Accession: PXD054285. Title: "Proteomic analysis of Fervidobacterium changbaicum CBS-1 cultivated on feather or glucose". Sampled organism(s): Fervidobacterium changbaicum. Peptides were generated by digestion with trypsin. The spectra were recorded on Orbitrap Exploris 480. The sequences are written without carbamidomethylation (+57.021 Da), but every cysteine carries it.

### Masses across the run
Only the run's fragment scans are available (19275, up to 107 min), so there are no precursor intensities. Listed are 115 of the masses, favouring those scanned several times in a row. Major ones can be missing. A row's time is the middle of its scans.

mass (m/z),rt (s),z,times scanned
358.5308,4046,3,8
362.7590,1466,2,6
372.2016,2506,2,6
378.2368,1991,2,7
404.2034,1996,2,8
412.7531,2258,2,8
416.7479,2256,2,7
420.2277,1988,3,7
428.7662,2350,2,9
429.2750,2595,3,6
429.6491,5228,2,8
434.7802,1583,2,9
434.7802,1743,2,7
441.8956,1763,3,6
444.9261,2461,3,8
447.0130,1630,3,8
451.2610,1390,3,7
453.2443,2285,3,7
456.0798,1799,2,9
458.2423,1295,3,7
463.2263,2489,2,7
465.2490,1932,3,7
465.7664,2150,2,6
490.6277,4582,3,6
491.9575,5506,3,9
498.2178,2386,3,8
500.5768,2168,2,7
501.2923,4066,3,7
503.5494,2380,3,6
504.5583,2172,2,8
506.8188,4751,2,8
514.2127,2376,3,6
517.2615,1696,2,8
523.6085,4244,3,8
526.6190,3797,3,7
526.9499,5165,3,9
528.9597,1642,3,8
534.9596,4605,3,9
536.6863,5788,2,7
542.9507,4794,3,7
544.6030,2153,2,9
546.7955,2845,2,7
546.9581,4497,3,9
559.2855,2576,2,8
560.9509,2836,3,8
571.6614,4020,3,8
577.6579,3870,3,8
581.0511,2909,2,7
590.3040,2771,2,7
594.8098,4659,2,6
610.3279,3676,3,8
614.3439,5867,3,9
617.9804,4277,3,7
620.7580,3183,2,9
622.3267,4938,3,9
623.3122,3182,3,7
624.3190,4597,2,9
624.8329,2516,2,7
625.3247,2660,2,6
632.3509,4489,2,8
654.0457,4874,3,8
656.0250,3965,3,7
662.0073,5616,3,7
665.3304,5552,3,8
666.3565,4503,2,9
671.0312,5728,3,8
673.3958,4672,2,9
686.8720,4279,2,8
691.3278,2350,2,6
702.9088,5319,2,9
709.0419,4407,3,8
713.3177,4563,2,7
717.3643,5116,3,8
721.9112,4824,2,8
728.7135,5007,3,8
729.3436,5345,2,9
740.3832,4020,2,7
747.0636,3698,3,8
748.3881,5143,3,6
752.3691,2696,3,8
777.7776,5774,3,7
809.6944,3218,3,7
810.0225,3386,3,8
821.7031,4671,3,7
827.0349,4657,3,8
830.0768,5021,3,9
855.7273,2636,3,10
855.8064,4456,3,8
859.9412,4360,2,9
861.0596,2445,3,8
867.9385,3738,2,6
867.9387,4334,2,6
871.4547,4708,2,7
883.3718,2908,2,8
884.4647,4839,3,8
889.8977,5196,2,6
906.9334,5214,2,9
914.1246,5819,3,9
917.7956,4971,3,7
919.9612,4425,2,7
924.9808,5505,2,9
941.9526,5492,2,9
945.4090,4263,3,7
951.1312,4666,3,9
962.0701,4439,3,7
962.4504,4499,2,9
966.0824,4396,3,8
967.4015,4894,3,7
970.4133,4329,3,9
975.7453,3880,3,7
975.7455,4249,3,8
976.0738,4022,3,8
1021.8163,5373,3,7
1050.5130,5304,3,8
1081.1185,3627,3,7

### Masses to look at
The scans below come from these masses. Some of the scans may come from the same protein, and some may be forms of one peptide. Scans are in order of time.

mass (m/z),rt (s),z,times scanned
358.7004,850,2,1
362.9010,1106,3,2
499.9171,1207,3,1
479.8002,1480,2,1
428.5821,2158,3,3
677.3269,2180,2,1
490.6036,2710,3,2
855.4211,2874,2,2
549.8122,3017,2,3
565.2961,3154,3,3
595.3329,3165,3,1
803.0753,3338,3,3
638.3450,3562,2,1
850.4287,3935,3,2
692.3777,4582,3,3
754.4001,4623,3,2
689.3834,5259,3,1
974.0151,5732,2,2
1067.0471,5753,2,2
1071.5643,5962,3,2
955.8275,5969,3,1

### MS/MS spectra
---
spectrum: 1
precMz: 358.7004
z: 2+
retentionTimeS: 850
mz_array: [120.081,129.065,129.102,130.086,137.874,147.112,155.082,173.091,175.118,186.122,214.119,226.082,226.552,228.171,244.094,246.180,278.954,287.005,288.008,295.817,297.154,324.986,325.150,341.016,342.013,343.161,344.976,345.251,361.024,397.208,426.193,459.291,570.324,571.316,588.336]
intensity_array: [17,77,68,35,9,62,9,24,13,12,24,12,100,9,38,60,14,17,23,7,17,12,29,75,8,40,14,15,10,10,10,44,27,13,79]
Identified fragments: y1+ = 147.112, y2+ = 246.180, y3+ = 345.251, y4+ = 459.291, y5+ = 588.336, b2+ = 129.065, y1-H2O+ = 129.102, y1-NH3+ = 130.086, y2-H2O+ = 228.171, y5-H2O+ = 570.324, ENV-H2O internal = 325.150, ENV internal = 343.161
Plausible peptides:
1. GAENVVK (high)
Protein: DUF3798 domain-containing protein (CBS1_05965, A0ABX5QSL4)

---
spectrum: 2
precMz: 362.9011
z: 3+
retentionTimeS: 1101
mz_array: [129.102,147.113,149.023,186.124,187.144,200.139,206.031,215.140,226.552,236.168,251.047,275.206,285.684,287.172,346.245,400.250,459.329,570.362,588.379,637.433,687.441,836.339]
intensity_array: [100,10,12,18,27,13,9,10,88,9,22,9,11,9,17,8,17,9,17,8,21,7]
Identified fragments: y1+ = 147.113, y2+ = 275.206, y3+ = 346.245, y4+ = 459.329, y5+ = 588.379, y6+ = 687.441, b2+ = 186.124, b3+ = 287.172, b4+ = 400.250, y1-H2O+ = 129.102, y5-H2O+ = 570.362, y5-H2O++ = 285.684
Plausible peptides:
1. GKTIVELAKK (high)
Protein: DUF3798 domain-containing protein (CBS1_05965, A0ABX5QSL4)

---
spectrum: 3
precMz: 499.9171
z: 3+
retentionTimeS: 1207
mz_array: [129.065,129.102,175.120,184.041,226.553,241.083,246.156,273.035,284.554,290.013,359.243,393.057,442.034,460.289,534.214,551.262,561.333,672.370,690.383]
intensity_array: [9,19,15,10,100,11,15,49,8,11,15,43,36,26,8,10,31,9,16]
Identified fragments: y1+ = 175.120, y2+ = 246.156, y3+ = 359.243, y4+ = 460.289, y5+ = 561.333, y6+ = 690.383, b4+ = 551.262, y6-H2O+ = 672.370
Plausible peptides:
1. KFM[Oxidation]QEQETTIAR (high)
Protein: DUF3798 domain-containing protein (CBS1_05965, A0ABX5QSL4)

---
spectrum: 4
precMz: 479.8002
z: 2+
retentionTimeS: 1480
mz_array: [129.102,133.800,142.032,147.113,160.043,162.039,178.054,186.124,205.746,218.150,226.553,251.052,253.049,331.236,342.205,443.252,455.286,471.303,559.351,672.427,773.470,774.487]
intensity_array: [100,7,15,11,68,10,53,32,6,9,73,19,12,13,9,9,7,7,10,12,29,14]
Compared with scan 2, the neutral mass is about 128.10 Da lighter. Shared peaks include that scan's b2+ and y1+. Moved by the same mass: that scan's y3+ to 218.150 (y2+ here), y4+ to 331.236 (y3+ here), y6+ to 559.351 (y5+ here).
Identified fragments: y1+ = 147.113, y2+ = 218.150, y3+ = 331.236, y5+ = 559.351, y6+ = 672.427, y7+ = 773.470, b2+ = 186.124, y1-H2O+ = 129.102, y4-NH3+ = 443.252, IVE internal = 342.205, IVEL internal = 455.286
Plausible peptides:
1. GKTIVELAK (high)
Protein: DUF3798 domain-containing protein (CBS1_05965, A0ABX5QSL4)

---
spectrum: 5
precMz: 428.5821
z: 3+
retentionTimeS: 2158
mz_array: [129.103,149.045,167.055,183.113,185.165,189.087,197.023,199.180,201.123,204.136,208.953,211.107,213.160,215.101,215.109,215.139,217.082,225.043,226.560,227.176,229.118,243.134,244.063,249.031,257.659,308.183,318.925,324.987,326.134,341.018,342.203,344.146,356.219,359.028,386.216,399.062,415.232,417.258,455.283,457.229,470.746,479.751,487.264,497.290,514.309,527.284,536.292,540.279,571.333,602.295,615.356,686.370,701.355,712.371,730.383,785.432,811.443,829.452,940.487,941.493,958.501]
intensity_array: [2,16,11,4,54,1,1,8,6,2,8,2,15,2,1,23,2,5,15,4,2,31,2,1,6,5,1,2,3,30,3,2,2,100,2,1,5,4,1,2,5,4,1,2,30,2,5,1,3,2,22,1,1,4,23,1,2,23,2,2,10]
Identified fragments: y2+ = 204.136, y4+ = 417.258, y5+ = 514.309, y5++ = 257.659, y6+ = 615.356, y6++ = 308.183, y7+ = 730.383, y8+ = 829.452, y8++ = 415.232, y9+ = 958.501, y9++ = 479.751, y10++ = 536.292, b2+ = 213.160, b4+ = 455.283, y1-H2O+ = 129.103, y5-NH3+ = 497.290, y7-H2O+ = 712.371, y8-H2O+ = 811.443, y9-H2O+ = 940.487, y9-H2O++ = 470.746, y10-H2O++ = 527.284, a2+ = 185.165, DT-CO internal = 189.087, IL-CO internal = 199.180, EV-CO internal = 201.123, EV-H2O internal = 211.107, VD internal = 215.101, LE-CO internal = 215.139, DT internal = 217.082, IL internal = 227.176, EV internal = 229.118, LE internal = 243.134, EVD-H2O internal = 326.134, LEV internal = 342.203, EVD internal = 344.146, ILE internal = 356.219, LEVD internal = 457.229
Plausible peptides:
1. VILEVDTPGRGK (high)
Protein: DUF3798 domain-containing protein (CBS1_05965, A0ABX5QSL4)

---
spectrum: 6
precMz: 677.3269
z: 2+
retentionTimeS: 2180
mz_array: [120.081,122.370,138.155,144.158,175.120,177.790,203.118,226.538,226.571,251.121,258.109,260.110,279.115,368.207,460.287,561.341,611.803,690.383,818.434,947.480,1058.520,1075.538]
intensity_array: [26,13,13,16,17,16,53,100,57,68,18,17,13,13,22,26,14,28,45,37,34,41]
Relative to scan 3, this peptide measures about 144.09 Da lighter. The peaks in common include that scan's y1+, y4+, y5+ and y6+.
Identified fragments: y1+ = 175.120, y4+ = 460.287, y5+ = 561.341, y6+ = 690.383, y7+ = 818.434, y8+ = 947.480, y9+ = 1075.538, b2+ = 279.115, y9-NH3+ = 1058.520, a2+ = 251.121, QE internal = 258.109, F immonium = 120.081
Plausible peptides:
1. FMQEQETTIAR (high)
Protein: DUF3798 domain-containing protein (CBS1_05965, A0ABX5QSL4)

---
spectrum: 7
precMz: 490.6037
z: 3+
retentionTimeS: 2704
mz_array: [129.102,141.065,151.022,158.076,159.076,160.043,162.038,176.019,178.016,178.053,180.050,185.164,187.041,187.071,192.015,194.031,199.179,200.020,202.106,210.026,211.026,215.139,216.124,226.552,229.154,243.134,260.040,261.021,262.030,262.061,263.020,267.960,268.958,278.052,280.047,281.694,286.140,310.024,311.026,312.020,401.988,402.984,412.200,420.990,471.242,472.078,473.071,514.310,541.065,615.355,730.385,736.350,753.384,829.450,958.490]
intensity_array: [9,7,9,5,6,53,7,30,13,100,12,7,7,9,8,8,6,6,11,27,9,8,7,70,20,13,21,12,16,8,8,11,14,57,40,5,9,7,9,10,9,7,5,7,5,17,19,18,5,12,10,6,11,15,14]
Relative to scan 5, this peptide measures about 186.06 Da heavier. The peaks in common include scan 5's y5+, y6+, y7+, y8+ and y9+.
Identified fragments: y5+ = 514.310, y6+ = 615.355, y7+ = 730.385, y8+ = 829.450, y9+ = 958.490, b2+ = 187.071, b3+ = 286.140, y1-H2O+ = 129.102, y9-NH3++ = 471.242, a2+ = 159.076
Plausible peptides:
1. ADVILEVDTPGRGK (fairly high)
Protein: DUF3798 domain-containing protein (CBS1_05965, A0ABX5QSL4)

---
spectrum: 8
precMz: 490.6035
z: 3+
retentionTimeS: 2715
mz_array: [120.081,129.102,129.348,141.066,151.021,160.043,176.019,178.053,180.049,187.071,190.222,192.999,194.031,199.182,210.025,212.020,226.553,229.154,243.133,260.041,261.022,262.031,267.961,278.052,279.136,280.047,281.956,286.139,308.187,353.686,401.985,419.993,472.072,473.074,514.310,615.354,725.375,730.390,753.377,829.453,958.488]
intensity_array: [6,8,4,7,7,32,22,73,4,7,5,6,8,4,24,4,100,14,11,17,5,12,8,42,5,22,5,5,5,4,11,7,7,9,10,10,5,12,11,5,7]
Same precursor as scan 7 and at about the same time. Recurring here: that scan's b2+, b3+, y5+, y6+, y7+, y8+ and y9+.
Identified fragments: y5+ = 514.310, y6+ = 615.354, y6++ = 308.187, y7+ = 730.390, y8+ = 829.453, y9+ = 958.488, b2+ = 187.071, b3+ = 286.139, y1-H2O+ = 129.102
Plausible peptides:
1. ADVILEVDTPGRGK (fairly high)
Protein: DUF3798 domain-containing protein (CBS1_05965, A0ABX5QSL4)

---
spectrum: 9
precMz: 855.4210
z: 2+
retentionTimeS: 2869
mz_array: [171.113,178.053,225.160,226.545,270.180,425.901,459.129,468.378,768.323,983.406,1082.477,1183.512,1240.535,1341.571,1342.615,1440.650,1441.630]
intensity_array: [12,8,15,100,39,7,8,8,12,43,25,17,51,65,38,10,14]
Identified fragments: y6+ = 768.323, y8+ = 983.406, y9+ = 1082.477, y10+ = 1183.512, y11+ = 1240.535, y12+ = 1341.571, y13+ = 1440.650, b2+ = 171.113, b3+ = 270.180
Plausible peptides:
1. IGVVTGTVSQGEDEYR (high)
Protein: DUF3798 domain-containing protein (CBS1_05965, A0ABX5QSL4)

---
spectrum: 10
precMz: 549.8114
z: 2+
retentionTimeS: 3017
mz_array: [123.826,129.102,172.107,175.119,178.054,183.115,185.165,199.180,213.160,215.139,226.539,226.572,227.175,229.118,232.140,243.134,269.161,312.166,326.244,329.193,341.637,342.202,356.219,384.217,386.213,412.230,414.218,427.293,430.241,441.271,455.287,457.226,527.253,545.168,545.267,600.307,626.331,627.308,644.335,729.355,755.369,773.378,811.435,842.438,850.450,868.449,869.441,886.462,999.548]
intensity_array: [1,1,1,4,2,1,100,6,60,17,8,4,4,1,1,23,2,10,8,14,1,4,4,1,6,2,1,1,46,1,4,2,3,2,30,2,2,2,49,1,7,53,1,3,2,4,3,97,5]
Compared with scan 5, the neutral mass is about 185.12 Da lighter. Shared peaks include scan 5's b2+ and b4+. Moved by the same mass: scan 5's y4+ to 232.140 (y2+ here), y5+ to 329.193 (y3+ here), y6+ to 430.241 (y4+ here), y7+ to 545.267 (y5+ here), y8+ to 644.335 (y6+ here).
Identified fragments: y1+ = 175.119, y2+ = 232.140, y3+ = 329.193, y4+ = 430.241, y5+ = 545.267, y6+ = 644.335, y7+ = 773.378, y8+ = 886.462, y9+ = 999.548, b2+ = 213.160, b3+ = 326.244, b4+ = 455.287, y3-NH3+ = 312.166, y4-H2O+ = 412.230, y5-H2O+ = 527.253, y6-H2O+ = 626.331, y6-NH3+ = 627.308, y7-H2O+ = 755.369, y8-H2O+ = 868.449, y8-NH3+ = 869.441, a2+ = 185.165, a4+ = 427.293, IL-CO internal = 199.180, LE-CO internal = 215.139, IL internal = 227.175, EV internal = 229.118, LE internal = 243.134, LEV internal = 342.202, ILE internal = 356.219, LEVD internal = 457.226
Plausible peptides:
1. VILEVDTPGR (high)
Protein: DUF3798 domain-containing protein (CBS1_05965, A0ABX5QSL4)

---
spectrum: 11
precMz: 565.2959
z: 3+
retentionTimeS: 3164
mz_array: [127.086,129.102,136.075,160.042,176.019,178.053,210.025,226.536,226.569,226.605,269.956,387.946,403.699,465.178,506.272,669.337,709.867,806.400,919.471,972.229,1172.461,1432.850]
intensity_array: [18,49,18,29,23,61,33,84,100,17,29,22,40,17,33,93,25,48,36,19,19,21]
Identified fragments: y4+ = 506.272, y5+ = 669.337, y6+ = 806.400, y6++ = 403.699, y7+ = 919.471, y12++ = 709.867, Y immonium = 136.075
Plausible peptides:
1. KM[Oxidation]GVETIIHYSFPR (fairly high)
Protein: DUF3798 domain-containing protein (CBS1_05965, A0ABX5QSL4)

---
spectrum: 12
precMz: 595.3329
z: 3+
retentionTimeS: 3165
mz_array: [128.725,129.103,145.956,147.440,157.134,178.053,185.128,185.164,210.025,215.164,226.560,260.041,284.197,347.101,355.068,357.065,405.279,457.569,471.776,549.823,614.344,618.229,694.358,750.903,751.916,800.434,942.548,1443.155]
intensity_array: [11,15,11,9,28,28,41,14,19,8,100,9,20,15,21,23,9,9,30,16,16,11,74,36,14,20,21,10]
Identified fragments: y9+ = 942.548, y9++ = 471.776, y11++ = 549.823, y12++ = 614.344, y13++ = 694.358, y14++ = 750.903, y15++ = 800.434, b2+ = 185.128, b3+ = 284.197, a2+ = 157.134, CQ[Deamidated]G internal = 347.101
Plausible peptides:
1. AIVICQ[Deamidated]GVPGTTAAIRR (fairly high)
Protein: DUF3798 domain-containing protein (CBS1_05965, A0ABX5QSL4)

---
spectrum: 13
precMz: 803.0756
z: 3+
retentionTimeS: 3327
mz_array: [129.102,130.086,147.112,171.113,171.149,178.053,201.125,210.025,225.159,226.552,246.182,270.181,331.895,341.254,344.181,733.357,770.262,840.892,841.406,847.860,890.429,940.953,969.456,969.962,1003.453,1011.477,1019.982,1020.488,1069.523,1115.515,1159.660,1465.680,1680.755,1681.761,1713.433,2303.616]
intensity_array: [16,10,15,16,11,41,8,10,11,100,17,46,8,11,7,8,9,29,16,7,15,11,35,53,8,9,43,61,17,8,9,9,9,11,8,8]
Relative to scan 9, the neutral mass is about 697.38 Da heavier. Shared peaks include that scan's b2+ and b3+. Moved by the same mass: that scan's y6+ to 1465.680 (y13+ here), y8+ to 1680.755 (y15+ here).
Identified fragments: y1+ = 147.112, y2+ = 246.182, y13+ = 1465.680, y13++ = 733.357, y15+ = 1680.755, y15++ = 840.892, y16++ = 890.429, y17++ = 940.953, y18++ = 969.456, y19++ = 1019.982, y20++ = 1069.523, b2+ = 171.113, b3+ = 270.181, y1-H2O+ = 129.102, y1-NH3+ = 130.086, y19-NH3++ = 1011.477, VT internal = 201.125, y18++ M+1 = 969.962, y19++ M+1 = 1020.488, y15+ M+1 = 1681.761
Plausible peptides:
1. IGVVTGTVSQGEDEYRGAENVVK (fairly high)
Protein: DUF3798 domain-containing protein (CBS1_05965, A0ABX5QSL4)

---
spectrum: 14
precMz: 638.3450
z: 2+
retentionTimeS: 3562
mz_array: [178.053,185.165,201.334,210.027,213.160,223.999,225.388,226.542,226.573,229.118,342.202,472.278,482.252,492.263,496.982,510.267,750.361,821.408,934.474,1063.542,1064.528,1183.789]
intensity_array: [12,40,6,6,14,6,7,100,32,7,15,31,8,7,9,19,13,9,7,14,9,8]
Identified fragments: y4+ = 472.278, y6+ = 750.361, y7+ = 821.408, y8+ = 934.474, y9+ = 1063.542, b2+ = 213.160, b3+ = 342.202, a2+ = 185.165
Plausible peptides:
1. IVELAYDPQ[Deamidated]VK (fairly high)
Protein: DUF3798 domain-containing protein (CBS1_05965, A0ABX5QSL4)

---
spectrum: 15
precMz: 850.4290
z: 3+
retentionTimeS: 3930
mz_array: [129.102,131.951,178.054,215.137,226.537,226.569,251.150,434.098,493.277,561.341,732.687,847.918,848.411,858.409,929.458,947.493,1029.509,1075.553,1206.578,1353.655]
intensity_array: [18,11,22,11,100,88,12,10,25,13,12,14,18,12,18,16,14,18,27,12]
Relative to scan 6, this peptide measures about 1195.63 Da heavier. Recurring here: that scan's y5+, y8+ and y9+.
Identified fragments: y5+ = 561.341, y8+ = 947.493, y9+ = 1075.553, y10+ = 1206.578, y11+ = 1353.655, b4+ = 493.277, y8-H2O+ = 929.458, a2+ = 215.137
Plausible peptides:
1. EIIHVTYPDKFMQEQETTIAR (fairly high)
Protein: DUF3798 domain-containing protein (CBS1_05965, A0ABX5QSL4)

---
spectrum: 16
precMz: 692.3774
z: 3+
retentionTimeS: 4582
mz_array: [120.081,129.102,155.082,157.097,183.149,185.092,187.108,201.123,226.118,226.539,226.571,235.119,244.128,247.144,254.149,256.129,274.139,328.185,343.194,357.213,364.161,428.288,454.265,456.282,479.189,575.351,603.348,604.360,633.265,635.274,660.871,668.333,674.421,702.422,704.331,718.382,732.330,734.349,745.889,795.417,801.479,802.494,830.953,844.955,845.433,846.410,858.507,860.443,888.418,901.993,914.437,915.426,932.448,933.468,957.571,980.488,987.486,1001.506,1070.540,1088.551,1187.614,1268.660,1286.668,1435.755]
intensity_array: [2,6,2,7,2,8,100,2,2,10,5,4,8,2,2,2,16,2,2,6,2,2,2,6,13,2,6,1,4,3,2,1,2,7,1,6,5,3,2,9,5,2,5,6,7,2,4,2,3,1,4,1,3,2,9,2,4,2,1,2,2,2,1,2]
Identified fragments: y2+ = 187.108, y3+ = 274.139, b2+ = 244.128, b3+ = 357.213, b4+ = 456.282, b5+ = 603.348, b6+ = 702.422, b7+ = 801.479, b8+ = 858.507, b9+ = 957.571, b12++ = 660.871, b13+ = 1435.755, b13++ = 718.382, b15++ = 795.417, b16++ = 844.955, y3-H2O+ = 256.129, b2-H2O+ = 226.118, a4+ = 428.288, a5+ = 575.351, a6+ = 674.421, VG-CO internal = 129.102, PG internal = 155.082, VG internal = 157.097, SP internal = 185.092, IS internal = 201.123, PH internal = 235.119, VF internal = 247.144, GVP internal = 254.149, DIV internal = 328.185, PHE internal = 364.161, PGVIS internal = 454.265, PHED internal = 479.189, PHEDPG internal = 633.265, F immonium = 120.081
Plausible peptides:
1. KDIVFVVGVPHEDPGVISPA (high)
Protein: DUF3798 domain-containing protein (CBS1_05965, A0ABX5QSL4)

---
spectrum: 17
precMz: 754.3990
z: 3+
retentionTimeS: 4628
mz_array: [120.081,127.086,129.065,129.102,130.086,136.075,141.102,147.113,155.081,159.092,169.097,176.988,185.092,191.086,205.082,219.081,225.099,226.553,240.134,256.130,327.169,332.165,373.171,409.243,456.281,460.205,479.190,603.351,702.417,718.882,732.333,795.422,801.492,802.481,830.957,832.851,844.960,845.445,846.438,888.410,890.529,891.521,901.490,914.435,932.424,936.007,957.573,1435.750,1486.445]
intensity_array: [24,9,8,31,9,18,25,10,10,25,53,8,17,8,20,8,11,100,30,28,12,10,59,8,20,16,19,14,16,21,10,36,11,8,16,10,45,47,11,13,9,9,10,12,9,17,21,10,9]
Compared with scan 16, the neutral mass is about 186.06 Da heavier. Recurring here: scan 16's b4+, b5+, b6+, b7+, b9+, b13+, b15++ and b16++. Moved by the same mass: that scan's y2+ to 373.171 (y4+ here), y3+ to 460.205 (y5+ here).
Identified fragments: y2+ = 205.082, y4+ = 373.171, y5+ = 460.205, b4+ = 456.281, b5+ = 603.351, b6+ = 702.417, b7+ = 801.492, b9+ = 957.573, b13+ = 1435.750, b15++ = 795.422, b16++ = 844.960, b17++ = 901.490, b18-H2O++ = 936.007, PAA internal = 240.134, SPA internal = 256.130, SPAA internal = 327.169, PHED internal = 479.190, F immonium = 120.081
Plausible peptides:
1. KDIVFVVGVPHEDPGVISPAAD (high)
Protein: DUF3798 domain-containing protein (CBS1_05965, A0ABX5QSL4)

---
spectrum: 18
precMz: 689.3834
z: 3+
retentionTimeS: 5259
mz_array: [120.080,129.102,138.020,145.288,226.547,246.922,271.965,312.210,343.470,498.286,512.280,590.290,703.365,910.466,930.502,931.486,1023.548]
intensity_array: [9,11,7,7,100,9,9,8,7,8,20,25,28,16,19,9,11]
Identified fragments: y6+ = 590.290, y7+ = 703.365, y9+ = 930.502, b8+ = 910.466, b9+ = 1023.548, b9++ = 512.280
Plausible peptides:
1. RPKDNVAEILNIIGDVSGR (fairly high)

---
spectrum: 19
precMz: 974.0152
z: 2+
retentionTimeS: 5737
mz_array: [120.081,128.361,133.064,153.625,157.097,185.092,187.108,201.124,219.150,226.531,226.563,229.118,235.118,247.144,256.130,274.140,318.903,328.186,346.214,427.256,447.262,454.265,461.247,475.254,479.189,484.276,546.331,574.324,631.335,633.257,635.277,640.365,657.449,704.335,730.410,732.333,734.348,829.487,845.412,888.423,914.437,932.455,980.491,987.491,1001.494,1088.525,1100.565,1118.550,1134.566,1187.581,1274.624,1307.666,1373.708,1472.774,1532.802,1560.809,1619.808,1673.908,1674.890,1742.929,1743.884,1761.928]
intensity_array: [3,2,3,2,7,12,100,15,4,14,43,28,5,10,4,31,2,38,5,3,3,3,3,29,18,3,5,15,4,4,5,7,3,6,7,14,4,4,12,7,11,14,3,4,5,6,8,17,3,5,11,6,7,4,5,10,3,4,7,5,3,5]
Relative to scan 16, the neutral mass is about 128.09 Da lighter. Shared peaks include that scan's y2+ and y3+. Moved by the same mass: that scan's b3+ to 229.118 (b2+ here), b4+ to 328.186 (b3+ here), b5+ to 475.254 (b4+ here), b6+ to 574.324 (b5+ here), b8+ to 730.410 (b7+ here).
Identified fragments: y2+ = 187.108, y3+ = 274.140, y7+ = 640.365, y11+ = 1118.550, y13+ = 1274.624, y14+ = 1373.708, y15+ = 1472.774, b2+ = 229.118, b3+ = 328.186, b4+ = 475.254, b5+ = 574.324, b7+ = 730.410, b8+ = 829.487, b12+ = 1307.666, b15+ = 1560.809, b16+ = 1673.908, y3-H2O+ = 256.130, b17-H2O+ = 1742.929, a2+ = 201.124, a4+ = 447.262, a5+ = 546.331, a15+ = 1532.802, VG internal = 157.097, SP internal = 185.092, VF-CO internal = 219.150, PH internal = 235.118, VF internal = 247.144, VFV internal = 346.214, PGVIS internal = 454.265, PHED internal = 479.189, F immonium = 120.081
Plausible peptides:
1. DIVFVVGVPHEDPGVISPA (high)
Protein: DUF3798 domain-containing protein (CBS1_05965, A0ABX5QSL4)

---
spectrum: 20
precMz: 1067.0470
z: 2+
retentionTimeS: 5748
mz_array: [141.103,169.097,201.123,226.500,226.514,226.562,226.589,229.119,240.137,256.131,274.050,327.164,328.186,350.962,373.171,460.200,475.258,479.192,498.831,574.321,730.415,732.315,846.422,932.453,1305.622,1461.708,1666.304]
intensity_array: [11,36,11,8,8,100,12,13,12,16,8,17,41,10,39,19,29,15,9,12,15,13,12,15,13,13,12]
Compared with scan 17, the neutral mass is about 128.10 Da lighter. Shared peaks include that scan's y4+ and y5+. Shifted by that mass: scan 17's b4+ to 328.186 (b3+ here), b5+ to 475.258 (b4+ here), b6+ to 574.321 (b5+ here).
Identified fragments: y4+ = 373.171, y5+ = 460.200, b2+ = 229.119, b3+ = 328.186, b4+ = 475.258, b5+ = 574.321, b7+ = 730.415, b14+ = 1461.708, a2+ = 201.123, SPA internal = 256.131, SPAA internal = 327.164
Plausible peptides:
1. DIVFVVGVPHEDPGVISPAAD (fairly high)
Protein: DUF3798 domain-containing protein (CBS1_05965, A0ABX5QSL4)

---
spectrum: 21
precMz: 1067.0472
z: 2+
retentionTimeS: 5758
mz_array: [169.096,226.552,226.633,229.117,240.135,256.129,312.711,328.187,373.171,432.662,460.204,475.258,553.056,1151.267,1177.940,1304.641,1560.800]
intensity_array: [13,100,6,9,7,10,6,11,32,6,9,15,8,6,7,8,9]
Same precursor as scan 20 and at about the same time. The peaks in common include that scan's b2+, b3+, b4+, y4+ and y5+.
Identified fragments: y4+ = 373.171, y5+ = 460.204, b2+ = 229.117, b3+ = 328.187, b4+ = 475.258, b15+ = 1560.800, PAA internal = 240.135, SPA internal = 256.129
Plausible peptides:
1. DIVFVVGVPHEDPGVISPAAD (fairly high)
Protein: DUF3798 domain-containing protein (CBS1_05965, A0ABX5QSL4)

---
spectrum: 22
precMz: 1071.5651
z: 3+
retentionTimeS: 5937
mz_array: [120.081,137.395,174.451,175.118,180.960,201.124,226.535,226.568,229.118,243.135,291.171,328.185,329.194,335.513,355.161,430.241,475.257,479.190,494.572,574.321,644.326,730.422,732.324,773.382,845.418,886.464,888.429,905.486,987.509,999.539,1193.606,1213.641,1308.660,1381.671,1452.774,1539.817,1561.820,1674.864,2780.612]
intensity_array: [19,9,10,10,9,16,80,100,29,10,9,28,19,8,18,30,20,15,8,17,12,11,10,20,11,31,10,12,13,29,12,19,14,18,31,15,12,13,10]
Against scan 21, the neutral mass is about 1079.59 Da heavier. Shared peaks include that scan's b2+, b3+ and b4+. Shifted by that mass: that scan's y4+ to 1452.774 (y14+ here), y5+ to 1539.817 (y15+ here).
Identified fragments: y1+ = 175.118, y3+ = 329.194, y4+ = 430.241, y6+ = 644.326, y7+ = 773.382, y8+ = 886.464, y9+ = 999.539, y11+ = 1213.641, y14+ = 1452.774, y15+ = 1539.817, b2+ = 229.118, b3+ = 328.185, b4+ = 475.257, b5+ = 574.321, b7+ = 730.422, a2+ = 201.124, LE internal = 243.135, PAAD internal = 355.161, PHED internal = 479.190, F immonium = 120.081
Plausible peptides:
1. DIVFVVGVPHEDPGVISPAADVILEVDTPGR (high)
Protein: DUF3798 domain-containing protein (CBS1_05965, A0ABX5QSL4)

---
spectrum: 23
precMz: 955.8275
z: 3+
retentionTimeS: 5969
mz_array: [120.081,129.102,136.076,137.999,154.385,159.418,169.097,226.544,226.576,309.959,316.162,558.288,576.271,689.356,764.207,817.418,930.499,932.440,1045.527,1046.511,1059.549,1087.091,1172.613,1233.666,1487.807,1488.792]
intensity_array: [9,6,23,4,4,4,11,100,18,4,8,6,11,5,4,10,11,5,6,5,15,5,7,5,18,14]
Identified fragments: y5+ = 576.271, y6+ = 689.356, y8+ = 930.499, y9+ = 1059.549, y10+ = 1172.613, y13+ = 1487.807, b7+ = 817.418, b8+ = 932.440, b9+ = 1045.527, F immonium = 120.081, Y immonium = 136.076
Plausible peptides:
1. FLEQEGLDLYAVPAFIEIQIGNETR (fairly high)

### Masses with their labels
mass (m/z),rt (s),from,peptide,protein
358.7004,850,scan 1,GAENVVK,DUF3798 domain-containing protein (A0ABX5QSL4)
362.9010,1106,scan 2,GKTIVELAKK,DUF3798 domain-containing protein (A0ABX5QSL4)
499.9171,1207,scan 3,KFM[Oxidation]QEQETTIAR,DUF3798 domain-containing protein (A0ABX5QSL4)
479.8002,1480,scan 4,GKTIVELAK,DUF3798 domain-containing protein (A0ABX5QSL4)
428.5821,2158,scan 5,VILEVDTPGRGK,DUF3798 domain-containing protein (A0ABX5QSL4)
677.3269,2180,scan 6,FMQEQETTIAR,DUF3798 domain-containing protein (A0ABX5QSL4)
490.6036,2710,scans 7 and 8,ADVILEVDTPGRGK,DUF3798 domain-containing protein (A0ABX5QSL4)
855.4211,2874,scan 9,IGVVTGTVSQGEDEYR,DUF3798 domain-containing protein (A0ABX5QSL4)
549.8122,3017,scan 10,VILEVDTPGR,DUF3798 domain-containing protein (A0ABX5QSL4)
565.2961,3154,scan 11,KM[Oxidation]GVETIIHYSFPR,DUF3798 domain-containing protein (A0ABX5QSL4)
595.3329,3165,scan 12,AIVICQ[Deamidated]GVPGTTAAIRR,DUF3798 domain-containing protein (A0ABX5QSL4)
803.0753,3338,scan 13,IGVVTGTVSQGEDEYRGAENVVK,DUF3798 domain-containing protein (A0ABX5QSL4)
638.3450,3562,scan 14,IVELAYDPQ[Deamidated]VK,DUF3798 domain-containing protein (A0ABX5QSL4)
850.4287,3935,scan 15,EIIHVTYPDKFMQEQETTIAR,DUF3798 domain-containing protein (A0ABX5QSL4)
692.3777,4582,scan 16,KDIVFVVGVPHEDPGVISPA,DUF3798 domain-containing protein (A0ABX5QSL4)
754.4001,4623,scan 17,KDIVFVVGVPHEDPGVISPAAD,DUF3798 domain-containing protein (A0ABX5QSL4)
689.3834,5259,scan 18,RPKDNVAEILNIIGDVSGR,-
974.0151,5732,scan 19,DIVFVVGVPHEDPGVISPA,DUF3798 domain-containing protein (A0ABX5QSL4)
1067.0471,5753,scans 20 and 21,DIVFVVGVPHEDPGVISPAAD,DUF3798 domain-containing protein (A0ABX5QSL4)
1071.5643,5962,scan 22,DIVFVVGVPHEDPGVISPAADVILEVDTPGR,DUF3798 domain-containing protein (A0ABX5QSL4)
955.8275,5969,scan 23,FLEQEGLDLYAVPAFIEIQIGNETR,-

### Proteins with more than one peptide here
- Scans 1, 2, 3, 4, 5, 6, 7, 8, 9, 10, 11, 12, 13, 14, 15, 16, 17, 19, 20, 21 and 22: 19 peptides of DUF3798 domain-containing protein (CBS1_05965, A0ABX5QSL4). These scans cover residues 25-47, 52-100 and 106-160 of its 371 residues.